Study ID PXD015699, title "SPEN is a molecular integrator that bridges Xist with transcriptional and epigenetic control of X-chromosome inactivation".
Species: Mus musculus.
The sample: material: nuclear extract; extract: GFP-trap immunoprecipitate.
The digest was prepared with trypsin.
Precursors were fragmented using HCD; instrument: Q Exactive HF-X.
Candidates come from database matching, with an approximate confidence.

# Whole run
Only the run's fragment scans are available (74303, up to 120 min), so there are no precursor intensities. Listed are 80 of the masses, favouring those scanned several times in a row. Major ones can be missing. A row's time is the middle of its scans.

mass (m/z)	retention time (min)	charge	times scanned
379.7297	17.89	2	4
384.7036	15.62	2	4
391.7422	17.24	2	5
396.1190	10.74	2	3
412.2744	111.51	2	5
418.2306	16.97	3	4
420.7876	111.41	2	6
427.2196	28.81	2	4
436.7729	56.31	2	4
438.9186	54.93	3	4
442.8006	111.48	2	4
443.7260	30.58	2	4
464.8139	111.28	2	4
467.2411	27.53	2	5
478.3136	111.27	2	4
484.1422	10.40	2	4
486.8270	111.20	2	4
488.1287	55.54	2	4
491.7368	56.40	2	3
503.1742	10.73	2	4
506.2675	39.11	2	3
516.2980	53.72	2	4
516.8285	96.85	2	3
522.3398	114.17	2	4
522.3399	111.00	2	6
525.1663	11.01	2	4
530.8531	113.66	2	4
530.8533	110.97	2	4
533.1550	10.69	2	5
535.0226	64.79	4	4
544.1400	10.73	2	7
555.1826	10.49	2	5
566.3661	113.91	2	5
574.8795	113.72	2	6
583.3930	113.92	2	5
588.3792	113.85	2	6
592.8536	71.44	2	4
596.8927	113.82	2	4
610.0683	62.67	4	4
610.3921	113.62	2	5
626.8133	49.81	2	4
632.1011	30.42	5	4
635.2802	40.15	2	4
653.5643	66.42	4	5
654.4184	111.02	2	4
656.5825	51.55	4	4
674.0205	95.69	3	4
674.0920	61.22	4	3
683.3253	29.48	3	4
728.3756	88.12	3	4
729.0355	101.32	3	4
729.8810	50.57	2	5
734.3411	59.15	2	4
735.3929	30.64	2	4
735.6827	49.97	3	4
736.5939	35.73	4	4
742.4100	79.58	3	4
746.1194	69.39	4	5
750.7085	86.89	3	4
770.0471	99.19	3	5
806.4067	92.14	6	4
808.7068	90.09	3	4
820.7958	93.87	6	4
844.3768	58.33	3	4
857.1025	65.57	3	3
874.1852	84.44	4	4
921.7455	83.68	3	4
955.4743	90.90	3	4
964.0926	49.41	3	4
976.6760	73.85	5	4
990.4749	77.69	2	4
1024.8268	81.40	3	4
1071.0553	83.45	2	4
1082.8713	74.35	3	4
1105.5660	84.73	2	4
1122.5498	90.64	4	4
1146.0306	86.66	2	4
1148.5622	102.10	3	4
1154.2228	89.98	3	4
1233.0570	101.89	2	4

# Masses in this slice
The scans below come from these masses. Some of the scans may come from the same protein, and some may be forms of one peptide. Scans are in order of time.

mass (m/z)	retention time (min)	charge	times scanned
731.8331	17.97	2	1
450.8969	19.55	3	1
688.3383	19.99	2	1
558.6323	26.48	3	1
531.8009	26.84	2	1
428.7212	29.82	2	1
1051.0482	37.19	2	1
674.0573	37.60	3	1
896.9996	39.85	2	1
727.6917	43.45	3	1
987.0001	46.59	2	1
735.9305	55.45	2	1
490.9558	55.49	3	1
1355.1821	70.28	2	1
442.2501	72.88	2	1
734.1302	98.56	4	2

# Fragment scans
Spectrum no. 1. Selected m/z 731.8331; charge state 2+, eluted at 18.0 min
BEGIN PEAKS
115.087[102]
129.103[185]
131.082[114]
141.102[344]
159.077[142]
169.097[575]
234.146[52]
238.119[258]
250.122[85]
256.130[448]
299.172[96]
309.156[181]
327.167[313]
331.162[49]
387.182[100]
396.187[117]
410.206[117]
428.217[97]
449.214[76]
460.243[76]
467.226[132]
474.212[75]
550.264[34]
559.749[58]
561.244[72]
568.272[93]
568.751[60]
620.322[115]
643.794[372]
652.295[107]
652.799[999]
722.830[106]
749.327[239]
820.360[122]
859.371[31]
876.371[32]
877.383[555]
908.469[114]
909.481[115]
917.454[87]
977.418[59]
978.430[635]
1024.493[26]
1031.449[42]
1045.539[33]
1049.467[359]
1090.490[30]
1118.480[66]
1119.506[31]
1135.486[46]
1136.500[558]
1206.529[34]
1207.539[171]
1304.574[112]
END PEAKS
Rank 1: GTPASATGASTSSHCK
Confidence: almost certain
Ions assigned:
y2 250.12
y3 387.18
y4 474.21
y5 561.24
y7 749.33
y8 820.36
y9 877.38
y10 978.43
y11 1049.47
y12 1136.50
y12++ 568.75
y13 1207.54
y14++ 652.80
b2 159.08
b3 256.13
b4 327.17
y1-H2O 129.10
y9-H2O 859.37
y11-H2O 1031.45
y12-H2O 1118.48
y12-H2O++ 559.75
y14-H2O++ 643.79
b3-H2O 238.12
b4-H2O 309.16
b5-H2O 396.19
b6-H2O 467.23
b7-H2O 568.27
a2 131.08
a4 299.17
prec-H2O++ 722.83
int(PA-CO) 141.10
int(PA) 169.10
int(ASAT) 331.16
int(PASAT) 428.22

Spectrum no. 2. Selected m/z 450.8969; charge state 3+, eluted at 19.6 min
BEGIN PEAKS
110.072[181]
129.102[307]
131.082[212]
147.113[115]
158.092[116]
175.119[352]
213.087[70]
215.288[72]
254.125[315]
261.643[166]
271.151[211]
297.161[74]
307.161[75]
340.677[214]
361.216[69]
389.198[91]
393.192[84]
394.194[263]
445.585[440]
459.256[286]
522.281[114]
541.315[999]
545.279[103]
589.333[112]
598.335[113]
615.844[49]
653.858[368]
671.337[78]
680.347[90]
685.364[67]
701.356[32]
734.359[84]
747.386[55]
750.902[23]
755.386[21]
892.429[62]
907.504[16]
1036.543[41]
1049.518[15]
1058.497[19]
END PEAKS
Rank 1: SAHRLDPDPSQK
Confidence: highly likely
Ions assigned:
y1 147.11
y4 459.26
y6 671.34
b6 680.35
b6++ 340.68
b8 892.43
y1-H2O 129.10
b10-H2O 1058.50
a2 131.08
int(HRLD) 522.28
Imm-H 110.07

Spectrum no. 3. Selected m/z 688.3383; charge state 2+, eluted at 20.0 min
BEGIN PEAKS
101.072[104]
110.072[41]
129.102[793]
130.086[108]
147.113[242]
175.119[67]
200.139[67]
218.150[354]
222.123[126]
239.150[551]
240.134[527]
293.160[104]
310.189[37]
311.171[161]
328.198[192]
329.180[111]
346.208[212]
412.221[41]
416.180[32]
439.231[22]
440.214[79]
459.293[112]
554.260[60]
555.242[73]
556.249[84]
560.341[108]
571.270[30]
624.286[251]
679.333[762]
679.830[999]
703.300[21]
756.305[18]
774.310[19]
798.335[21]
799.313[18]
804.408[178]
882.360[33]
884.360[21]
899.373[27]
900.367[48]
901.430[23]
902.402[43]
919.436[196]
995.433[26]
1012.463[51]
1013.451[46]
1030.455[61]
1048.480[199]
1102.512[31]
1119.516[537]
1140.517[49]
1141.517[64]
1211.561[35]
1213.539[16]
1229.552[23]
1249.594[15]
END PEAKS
Rank 1: QKAEDDETLQAK
Confidence: almost certain
Ions assigned:
y1 147.11
y2 218.15
y3 346.21
y4 459.29
y5 560.34
y7 804.41
y8 919.44
y9 1048.48
y10 1119.52
b3 328.20
y1-H2O 129.10
y1-NH3 130.09
y2-H2O 200.14
y3-NH3 329.18
y8-H2O 901.43
y8-NH3 902.40
b2-H2O 239.15
b2-NH3 240.13
b3-H2O 310.19
b3-NH3 311.17
b4-H2O 439.23
b4-NH3 440.21
b5-H2O 554.26
b5-NH3 555.24
b7-NH3 799.31
b8-H2O 899.37
b9-H2O 1012.46
b9-NH3 1013.45
b10-H2O 1140.52
b11-H2O 1211.56
a1 101.07
prec-H2O++ 679.33
prec-NH3++ 679.83
b10-H2O isotope 1141.52

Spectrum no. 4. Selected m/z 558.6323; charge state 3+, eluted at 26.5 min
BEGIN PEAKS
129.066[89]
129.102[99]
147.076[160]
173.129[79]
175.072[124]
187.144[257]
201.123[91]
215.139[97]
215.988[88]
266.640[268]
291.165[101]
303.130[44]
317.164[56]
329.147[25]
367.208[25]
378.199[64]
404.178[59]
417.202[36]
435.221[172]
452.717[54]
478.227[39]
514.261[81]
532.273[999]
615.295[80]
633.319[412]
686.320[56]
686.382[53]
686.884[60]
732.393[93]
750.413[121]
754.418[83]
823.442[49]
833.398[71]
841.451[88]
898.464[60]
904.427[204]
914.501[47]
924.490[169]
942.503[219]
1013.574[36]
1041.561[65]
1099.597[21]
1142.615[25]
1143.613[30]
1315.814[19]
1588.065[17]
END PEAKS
Rank 1: SSQVRPVSTVTPGSSGK
Confidence: almost certain
Ions assigned:
y3 291.17
y4 378.20
y5 435.22
y6 532.27
y6++ 266.64
y7 633.32
y7++ 317.16
y8 732.39
y14++ 686.38
y15++ 750.41
b2 175.07
b3 303.13
b7 754.42
b8 841.45
b9 942.50
b10 1041.56
b11 1142.62
y1-H2O 129.10
y6-H2O 514.26
b8-H2O 823.44
b9-H2O 924.49
a2 147.08
a9 914.50
a10 1013.57
int(TV-CO) 173.13
int(TV) 201.12
int(PGSS) 329.15
y14++ isotope 686.88
b11 isotope 1143.61

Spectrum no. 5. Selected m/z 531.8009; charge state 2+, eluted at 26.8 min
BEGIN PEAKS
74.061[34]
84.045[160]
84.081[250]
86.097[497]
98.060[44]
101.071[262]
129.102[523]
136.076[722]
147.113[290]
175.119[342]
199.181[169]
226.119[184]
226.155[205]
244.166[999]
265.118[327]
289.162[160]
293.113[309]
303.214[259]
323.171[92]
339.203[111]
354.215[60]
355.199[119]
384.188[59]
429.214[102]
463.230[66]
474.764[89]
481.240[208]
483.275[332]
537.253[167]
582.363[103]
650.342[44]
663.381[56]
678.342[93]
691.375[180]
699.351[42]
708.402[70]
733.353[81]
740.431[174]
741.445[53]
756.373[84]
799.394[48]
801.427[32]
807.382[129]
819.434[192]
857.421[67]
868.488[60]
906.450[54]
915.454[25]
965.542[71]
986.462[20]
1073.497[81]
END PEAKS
Rank 1: PPQSAPIQPK
Confidence: almost certain
Ions assigned:
y1 147.11
y2 244.17
y5 582.36
y7 740.43
y8 868.49
y9 965.54
y9++ 483.28
b3 323.17
b5 481.24
b7 691.38
b8 819.43
y1-H2O 129.10
y2-H2O 226.16
y3-H2O 354.22
y3-NH3 355.20
y9-NH3++ 474.76
b5-H2O 463.23
b8-H2O 801.43
a7 663.38
int(PIQ) 339.20
int(PQSA) 384.19
Imm-Q-NH3 84.05
Imm-K-NH3 84.08
Imm-L/I 86.10
Imm-Q 101.07

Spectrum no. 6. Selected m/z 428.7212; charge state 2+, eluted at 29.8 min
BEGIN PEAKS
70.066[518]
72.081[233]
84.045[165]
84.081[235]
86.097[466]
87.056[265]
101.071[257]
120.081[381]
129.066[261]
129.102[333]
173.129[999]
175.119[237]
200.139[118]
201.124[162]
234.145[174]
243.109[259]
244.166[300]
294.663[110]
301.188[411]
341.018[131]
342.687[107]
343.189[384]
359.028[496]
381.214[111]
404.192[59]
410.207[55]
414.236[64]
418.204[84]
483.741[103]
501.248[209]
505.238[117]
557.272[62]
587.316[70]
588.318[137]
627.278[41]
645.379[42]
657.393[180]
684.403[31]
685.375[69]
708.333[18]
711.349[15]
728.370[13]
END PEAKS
Rank 1: GANLPCPGK
Confidence: almost certain
Ions assigned:
y3 301.19
y4 404.19
y5 501.25
y7 728.37
b2 129.07
b3 243.11
y1-H2O 129.10
y7-NH3 711.35
a2 101.07
Imm-P 70.07
Imm-K-NH3 84.08
Imm-L/I 86.10
Imm-N 87.06

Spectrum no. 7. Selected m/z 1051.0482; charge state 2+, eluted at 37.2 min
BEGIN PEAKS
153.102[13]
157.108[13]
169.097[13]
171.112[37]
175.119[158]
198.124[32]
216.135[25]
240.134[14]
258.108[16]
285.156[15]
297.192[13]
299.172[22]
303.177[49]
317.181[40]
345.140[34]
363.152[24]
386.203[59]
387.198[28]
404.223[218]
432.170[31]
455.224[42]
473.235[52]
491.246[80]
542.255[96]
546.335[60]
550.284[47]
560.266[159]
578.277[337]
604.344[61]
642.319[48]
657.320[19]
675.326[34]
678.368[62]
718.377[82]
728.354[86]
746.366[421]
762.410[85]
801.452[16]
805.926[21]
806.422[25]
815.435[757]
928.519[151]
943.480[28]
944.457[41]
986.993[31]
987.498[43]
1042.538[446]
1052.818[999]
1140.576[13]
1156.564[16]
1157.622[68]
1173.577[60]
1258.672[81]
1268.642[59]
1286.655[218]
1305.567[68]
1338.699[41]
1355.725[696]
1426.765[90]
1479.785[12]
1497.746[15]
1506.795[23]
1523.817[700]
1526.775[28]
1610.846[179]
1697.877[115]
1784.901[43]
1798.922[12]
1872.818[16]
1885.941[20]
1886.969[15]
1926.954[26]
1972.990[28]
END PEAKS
Rank 1: KSTSSSPAPTQTLPNSITQR
Confidence: almost certain
Ions assigned:
y1 175.12
y2 303.18
y3 404.22
y5 604.34
y6 718.38
y7 815.44
y8 928.52
y10 1157.62
y11 1258.67
y12 1355.73
y12++ 678.37
y13 1426.77
y14 1523.82
y14++ 762.41
y15 1610.85
y15++ 805.93
y17 1784.90
y18 1885.94
y18++ 943.48
y19 1972.99
y19++ 986.99
b2 216.14
b3 317.18
b5 491.25
b6 578.28
b7 675.33
b8 746.37
b10 944.46
b12 1173.58
b13 1286.66
b15 1497.75
b17 1697.88
b18 1798.92
b19 1926.95
y1-H2O 157.11
y3-NH3 387.20
y12-NH3 1338.70
y14-NH3 1506.80
b2-H2O 198.12
b3-H2O 299.17
b4-H2O 386.20
b5-H2O 473.24
b6-H2O 560.27
b7-H2O 657.32
b8-H2O 728.35
b13-H2O 1268.64
a6 550.28
prec-NH3++ 1042.54
int(PA) 169.10
int(STSS) 363.15
y15++ isotope 806.42
y19++ isotope 987.50

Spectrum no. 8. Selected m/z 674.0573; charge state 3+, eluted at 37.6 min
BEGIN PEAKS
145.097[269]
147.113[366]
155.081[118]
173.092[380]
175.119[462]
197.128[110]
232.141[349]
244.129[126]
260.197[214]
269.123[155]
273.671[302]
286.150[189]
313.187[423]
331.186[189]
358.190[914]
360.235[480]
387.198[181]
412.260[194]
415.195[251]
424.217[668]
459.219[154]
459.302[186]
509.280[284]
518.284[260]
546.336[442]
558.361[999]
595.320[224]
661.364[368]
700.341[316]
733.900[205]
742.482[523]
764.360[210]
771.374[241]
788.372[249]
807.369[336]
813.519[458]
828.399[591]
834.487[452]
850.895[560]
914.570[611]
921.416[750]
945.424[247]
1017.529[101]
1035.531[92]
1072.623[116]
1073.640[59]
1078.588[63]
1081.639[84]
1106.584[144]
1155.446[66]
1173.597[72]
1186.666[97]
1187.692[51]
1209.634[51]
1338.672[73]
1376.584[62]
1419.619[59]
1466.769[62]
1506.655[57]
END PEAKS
Rank 1: ATPR[Methyl]PTPVNSATAALPSKVK
Confidence: less likely
Ions assigned:
y1 147.11
y5 558.36
y7 742.48
y8 813.52
y9 914.57
y11 1072.62
y12 1186.67
b2 173.09
b8 834.49
b10++ 518.28
b11 1106.58
b2-H2O 155.08
b10-H2O++ 509.28
b12-H2O++ 595.32
a2 145.10
int(ATA) 244.13
int(PSK) 313.19

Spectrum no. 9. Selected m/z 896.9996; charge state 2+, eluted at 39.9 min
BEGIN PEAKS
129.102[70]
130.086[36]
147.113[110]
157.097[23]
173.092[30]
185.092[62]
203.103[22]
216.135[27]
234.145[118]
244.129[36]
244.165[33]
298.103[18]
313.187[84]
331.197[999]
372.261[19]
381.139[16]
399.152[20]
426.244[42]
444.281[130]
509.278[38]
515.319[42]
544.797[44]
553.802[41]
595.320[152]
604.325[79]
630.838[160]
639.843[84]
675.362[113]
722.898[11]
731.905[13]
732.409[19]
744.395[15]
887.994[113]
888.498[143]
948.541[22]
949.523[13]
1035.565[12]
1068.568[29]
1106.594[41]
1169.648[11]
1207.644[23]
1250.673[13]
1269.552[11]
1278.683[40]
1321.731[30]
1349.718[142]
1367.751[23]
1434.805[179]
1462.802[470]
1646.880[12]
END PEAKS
Rank 1: unidentified

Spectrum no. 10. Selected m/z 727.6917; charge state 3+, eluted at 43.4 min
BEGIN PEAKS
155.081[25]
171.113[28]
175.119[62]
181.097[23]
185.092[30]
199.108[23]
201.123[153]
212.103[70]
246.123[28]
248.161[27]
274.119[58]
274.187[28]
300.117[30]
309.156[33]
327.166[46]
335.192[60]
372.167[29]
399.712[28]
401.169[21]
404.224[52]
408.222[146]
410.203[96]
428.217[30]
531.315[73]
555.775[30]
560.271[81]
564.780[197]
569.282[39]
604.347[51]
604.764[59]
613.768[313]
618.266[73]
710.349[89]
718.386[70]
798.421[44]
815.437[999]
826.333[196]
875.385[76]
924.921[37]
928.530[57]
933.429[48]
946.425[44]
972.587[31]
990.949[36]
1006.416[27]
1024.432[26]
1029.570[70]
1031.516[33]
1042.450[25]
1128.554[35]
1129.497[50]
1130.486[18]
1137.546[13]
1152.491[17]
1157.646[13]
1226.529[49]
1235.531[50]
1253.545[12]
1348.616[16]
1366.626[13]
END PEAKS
Against scan 7, the neutral mass is about 79.97 Da heavier. Shared peaks include scan 7's y1, y3, y5, y6, y7 and y8. Moved by the same mass: scan 7's b8 to 826.33, b10 to 1024.43, b12 to 1253.55, b13 to 1366.63.
Rank 1: KSTSSS[Phospho]PAPTQTLPNSITQR
Confidence: more likely than not
Not ruled out: KSTSS[Phospho]SPAPTQTLPNSITQR [less likely]; KSTS[Phospho]SSPAPTQTLPNSITQR [less likely]
The peaks do not settle the modification site.
Ions assigned for the leading candidate:
y1 175.12
y3 404.22
y5 604.35
y6 718.39
y7 815.44
y7++ 408.22
y8 928.53
y9 1029.57
b5++ 246.12
b8 826.33
b10 1024.43
b11 1152.49
b12 1253.55
b13 1366.63
y7-NH3 798.42
y7-NH3++ 399.71
b2-NH3 199.11
b6-H3PO4 560.27
b10-H2O 1006.42
b12-H2O 1235.53
b12-H2O++ 618.27
b13-H2O 1348.62
int(SI) 201.12
int(PN) 212.10
int(PTQ-H2O) 309.16
int(PTQ) 327.17
int(PTQT) 428.22

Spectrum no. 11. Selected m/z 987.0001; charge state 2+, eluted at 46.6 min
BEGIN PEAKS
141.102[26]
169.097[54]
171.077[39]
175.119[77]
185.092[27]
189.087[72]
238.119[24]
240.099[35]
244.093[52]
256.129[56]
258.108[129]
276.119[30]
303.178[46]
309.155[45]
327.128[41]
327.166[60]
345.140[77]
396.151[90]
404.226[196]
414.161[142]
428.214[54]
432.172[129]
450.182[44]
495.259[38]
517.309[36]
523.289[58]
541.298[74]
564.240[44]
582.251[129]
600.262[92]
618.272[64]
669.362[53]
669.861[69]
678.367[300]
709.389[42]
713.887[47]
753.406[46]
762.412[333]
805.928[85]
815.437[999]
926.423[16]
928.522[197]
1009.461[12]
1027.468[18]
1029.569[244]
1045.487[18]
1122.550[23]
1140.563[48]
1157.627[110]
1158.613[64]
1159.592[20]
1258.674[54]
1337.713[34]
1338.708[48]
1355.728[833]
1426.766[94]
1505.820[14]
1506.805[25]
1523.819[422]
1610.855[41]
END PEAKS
Compared with scan 7, the neutral mass is about 128.10 Da lighter. The peaks in common include scan 7's y11, y12, y12++, y13, y14, y14++, y15 and y15++. Moved by the same mass: scan 7's b3 to 189.09 (b2 here), b6 to 450.18 (b5 here), b8 to 618.27 (b7 here), b12 to 1045.49 (b11 here).
Rank 1: STSSSPAPTQTLPNSITQR
Confidence: almost certain
Ions assigned:
y1 175.12
y2 303.18
y3 404.23
y4 517.31
y7 815.44
y8 928.52
y9 1029.57
y10 1157.63
y11 1258.67
y12 1355.73
y12++ 678.37
y13 1426.77
y13++ 713.89
y14 1523.82
y14++ 762.41
y15 1610.86
y15++ 805.93
b2 189.09
b3 276.12
b5 450.18
b7 618.27
b11 1045.49
y12-H2O 1337.71
y12-NH3 1338.71
y12-H2O++ 669.36
y12-NH3++ 669.86
y14-H2O 1505.82
y14-H2O++ 753.41
b2-H2O 171.08
b3-H2O 258.11
b4-H2O 345.14
b5-H2O 432.17
b7-H2O 600.26
b10-H2O 926.42
b11-H2O 1027.47
b12-H2O 1140.56
int(PA-CO) 141.10
int(PA) 169.10
int(SP) 185.09
int(SPA-H2O) 238.12
int(SPA) 256.13
int(PTQ-H2O) 309.16
int(PTQ) 327.17
int(PTQT) 428.21
int(PAPTQ) 495.26
int(PTQTL) 541.30

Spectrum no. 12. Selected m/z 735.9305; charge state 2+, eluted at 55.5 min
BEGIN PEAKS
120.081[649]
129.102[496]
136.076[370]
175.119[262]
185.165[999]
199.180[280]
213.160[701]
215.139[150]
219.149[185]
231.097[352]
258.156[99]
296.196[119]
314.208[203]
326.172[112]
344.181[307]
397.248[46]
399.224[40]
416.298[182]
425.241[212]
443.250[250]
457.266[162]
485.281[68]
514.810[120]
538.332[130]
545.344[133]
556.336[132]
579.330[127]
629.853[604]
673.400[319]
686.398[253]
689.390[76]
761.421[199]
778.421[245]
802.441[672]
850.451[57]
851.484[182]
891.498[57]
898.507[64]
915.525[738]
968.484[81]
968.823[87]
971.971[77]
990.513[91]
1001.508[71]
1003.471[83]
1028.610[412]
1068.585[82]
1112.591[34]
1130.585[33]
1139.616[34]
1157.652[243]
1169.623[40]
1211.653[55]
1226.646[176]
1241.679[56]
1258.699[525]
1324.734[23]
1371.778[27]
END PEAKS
Rank 1: VLTELLEQERLK
Confidence: almost certain
Ions assigned:
y3 416.30
y4 545.34
y5 673.40
y6 802.44
y7 915.53
y8 1028.61
y8++ 514.81
y9 1157.65
y9++ 579.33
y10 1258.70
y10++ 629.85
y11 1371.78
y11++ 686.40
b2 213.16
b3 314.21
b4 443.25
b5 556.34
b10 1211.65
y1-H2O 129.10
y7-NH3 898.51
y10-NH3 1241.68
b3-H2O 296.20
b4-H2O 425.24
a2 185.17
int(LT) 215.14
int(TE) 231.10
int(LTE-H2O) 326.17
int(LTE) 344.18
int(LTEL) 457.27

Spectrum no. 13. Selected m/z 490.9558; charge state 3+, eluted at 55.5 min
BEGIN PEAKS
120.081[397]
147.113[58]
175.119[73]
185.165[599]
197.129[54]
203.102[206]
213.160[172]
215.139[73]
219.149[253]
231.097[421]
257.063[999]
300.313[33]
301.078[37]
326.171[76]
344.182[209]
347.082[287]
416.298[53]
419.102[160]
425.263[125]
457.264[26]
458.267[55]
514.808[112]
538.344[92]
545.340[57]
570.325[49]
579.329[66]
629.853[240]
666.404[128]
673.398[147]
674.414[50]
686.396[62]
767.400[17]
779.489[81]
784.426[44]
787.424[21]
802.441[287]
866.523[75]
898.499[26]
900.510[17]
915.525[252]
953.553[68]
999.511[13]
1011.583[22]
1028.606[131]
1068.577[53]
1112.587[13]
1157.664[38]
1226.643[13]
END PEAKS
Same neutral mass as scan 12, in a different charge state and at about the same time. Recurring here: that scan's y5, y6, y7, y8, y8++, y9++, y10++ and y11++.
Rank 1: VLTELLEQERLK
Confidence: almost certain
Ions assigned:
y1 147.11
y3 416.30
y4 545.34
y5 673.40
y6 802.44
y7 915.53
y7++ 458.27
y8 1028.61
y8++ 514.81
y9++ 579.33
y10++ 629.85
y11++ 686.40
b2 213.16
y6-H2O 784.43
y7-NH3 898.50
y8-NH3 1011.58
y9-H2O++ 570.33
a2 185.17
int(LTE-H2O) 326.17
int(LTE) 344.18
int(LTEL) 457.26
Apparently also in the isolation window: VFGTDSSLQIHLR (3+, m/z 491.60): y1 175.12, y3 425.26, y4 538.34, y5 666.40, y6 779.49, y7 866.52, y8 953.55, y9 1068.58, y11 1226.64

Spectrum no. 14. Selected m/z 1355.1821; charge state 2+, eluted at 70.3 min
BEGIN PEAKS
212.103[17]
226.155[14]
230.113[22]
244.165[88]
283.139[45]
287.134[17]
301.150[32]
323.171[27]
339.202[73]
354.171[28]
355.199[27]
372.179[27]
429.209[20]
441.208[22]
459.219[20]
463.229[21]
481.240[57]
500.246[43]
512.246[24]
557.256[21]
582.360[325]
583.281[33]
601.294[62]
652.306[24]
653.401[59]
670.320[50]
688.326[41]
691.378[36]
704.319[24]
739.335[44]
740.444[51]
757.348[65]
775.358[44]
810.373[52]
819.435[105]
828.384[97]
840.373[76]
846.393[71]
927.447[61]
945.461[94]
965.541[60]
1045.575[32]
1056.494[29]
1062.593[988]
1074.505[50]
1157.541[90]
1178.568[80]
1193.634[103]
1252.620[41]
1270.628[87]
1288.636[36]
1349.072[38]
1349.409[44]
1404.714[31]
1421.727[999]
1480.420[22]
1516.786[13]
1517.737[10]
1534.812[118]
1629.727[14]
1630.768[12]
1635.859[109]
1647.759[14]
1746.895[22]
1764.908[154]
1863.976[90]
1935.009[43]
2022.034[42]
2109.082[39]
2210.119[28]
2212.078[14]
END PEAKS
Compared with scan 5, the neutral mass is about 1646.76 Da heavier. The peaks in common include that scan's y2, y5 and y9.
Rank 1: AAASAQTSSAVETLPMMPPQSAPIQPK
Confidence: almost certain
Ions assigned:
y2 244.17
y5 582.36
y6 653.40
y9 965.54
y10 1062.59
y11 1193.63
y13 1421.73
y14 1534.81
y15 1635.86
y16 1764.91
y17 1863.98
y18 1935.01
y19 2022.03
y20 2109.08
y21 2210.12
b4 301.15
b6 500.25
b7 601.29
b8 688.33
b9 775.36
b10 846.39
b11 945.46
b12 1074.51
b14 1288.64
b17 1647.76
y2-H2O 226.16
y3-NH3 355.20
y10-NH3 1045.58
y16-H2O 1746.90
b4-H2O 283.14
b7-H2O 583.28
b8-H2O 670.32
b9-H2O 757.35
b10-H2O 828.38
b11-H2O 927.45
b12-H2O 1056.49
b13-H2O 1157.54
b14-H2O 1270.63
int(QT-H2O) 212.10
int(QT) 230.11
int(SAQ) 287.13
int(PPQ) 323.17
int(PIQ) 339.20
int(PPQSA) 481.24

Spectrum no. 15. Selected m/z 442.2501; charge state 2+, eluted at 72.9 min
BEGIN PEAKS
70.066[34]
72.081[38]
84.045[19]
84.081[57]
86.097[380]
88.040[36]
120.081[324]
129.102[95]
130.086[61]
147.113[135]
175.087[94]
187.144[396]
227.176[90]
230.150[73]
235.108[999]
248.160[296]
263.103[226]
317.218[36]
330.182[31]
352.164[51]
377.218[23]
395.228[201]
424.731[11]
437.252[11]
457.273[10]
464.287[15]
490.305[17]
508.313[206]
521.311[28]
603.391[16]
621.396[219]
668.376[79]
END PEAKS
Rank 1: DFILFTK
Confidence: almost certain
Ions assigned:
y1 147.11
y2 248.16
y3 395.23
y4 508.31
y5 621.40
b2 263.10
y1-H2O 129.10
y1-NH3 130.09
y2-H2O 230.15
y3-H2O 377.22
y4-H2O 490.31
y5-H2O 603.39
a1 88.04
a2 235.11
int(IL) 227.18
int(FILF) 521.31
Imm-K-NH3 84.08
Imm-L/I 86.10
Imm-F 120.08

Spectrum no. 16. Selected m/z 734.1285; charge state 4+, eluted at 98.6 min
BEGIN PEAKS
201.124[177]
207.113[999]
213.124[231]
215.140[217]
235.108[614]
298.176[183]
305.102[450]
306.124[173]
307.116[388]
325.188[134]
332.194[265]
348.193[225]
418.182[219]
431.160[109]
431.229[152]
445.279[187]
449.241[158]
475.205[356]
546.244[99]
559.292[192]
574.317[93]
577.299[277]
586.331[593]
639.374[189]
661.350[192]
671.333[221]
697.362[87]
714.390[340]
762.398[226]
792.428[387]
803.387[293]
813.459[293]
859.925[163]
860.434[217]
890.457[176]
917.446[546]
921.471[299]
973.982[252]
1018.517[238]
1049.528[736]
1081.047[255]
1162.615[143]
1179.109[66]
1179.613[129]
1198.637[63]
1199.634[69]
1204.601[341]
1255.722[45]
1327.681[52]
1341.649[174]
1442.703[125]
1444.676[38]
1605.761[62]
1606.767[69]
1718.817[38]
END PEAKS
Rank 1: SFLTQPVTLLDIYTHWQQTSELGQK
Confidence: almost certain
Ions assigned:
y3 332.19
y4 445.28
y5 574.32
y6 661.35
y7 762.40
y8 890.46
y9 1018.52
y10 1204.60
y11 1341.65
y11++ 671.33
y12 1442.70
y13 1605.76
y13++ 803.39
y14++ 859.93
y15++ 917.45
y16++ 973.98
y18++ 1081.05
y20++ 1179.11
b2 235.11
b3 348.19
b4 449.24
b5 577.30
b4-H2O 431.23
b5-H2O 559.29
b11-NH3 1198.64
a2 207.11
int(VT) 201.12
int(LT) 215.14
int(PVT) 298.18
int(QPV) 325.19
int(PVTLLD) 639.37
y14++ isotope 860.43
y20++ isotope 1179.61
b11-NH3 isotope 1199.63
y13 isotope 1606.77

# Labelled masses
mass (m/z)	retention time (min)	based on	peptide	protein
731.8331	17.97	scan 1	GTPASATGASTSSHCK	Tcof1
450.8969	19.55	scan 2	SAHRLDPDPSQK	Tcof1
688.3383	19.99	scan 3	QKAEDDETLQAK	Tcof1
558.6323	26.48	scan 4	SSQVRPVSTVTPGSSGK	Tcof1
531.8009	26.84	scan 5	PPQSAPIQPK	Tcof1
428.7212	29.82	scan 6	GANLPCPGK	Tcof1
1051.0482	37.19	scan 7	KSTSSSPAPTQTLPNSITQR	Tcof1
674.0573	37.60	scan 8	ATPR[Methyl]PTPVNSATAALPSKVK (only a guess)	Tcof1, if the peptide is right
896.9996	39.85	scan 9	unassigned	-
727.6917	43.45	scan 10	KSTSSS[Phospho]PAPTQTLPNSITQR (site uncertain)	Tcof1
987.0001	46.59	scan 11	STSSSPAPTQTLPNSITQR	Tcof1
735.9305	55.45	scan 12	VLTELLEQERLK	Tcof1
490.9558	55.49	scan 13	VLTELLEQERLK	Tcof1
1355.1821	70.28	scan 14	AAASAQTSSAVETLPMMPPQSAPIQPK	Tcof1
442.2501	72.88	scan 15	DFILFTK	Morc2a (or a close relative)
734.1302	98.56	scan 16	SFLTQPVTLLDIYTHWQQTSELGQK	Tcof1

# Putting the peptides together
- Scans 1, 2, 3, 4, 5, 6, 7, 10, 11, 12, 13, 14 and 16: 11 peptides of Treacle protein (Tcof1, O08784). These scans cover residues 38-74, 443-468, 566-581, 937-963, 1012-1023, 1123-1142 and 1162-1173 of its 1320 residues. Scan 8 may belong here too.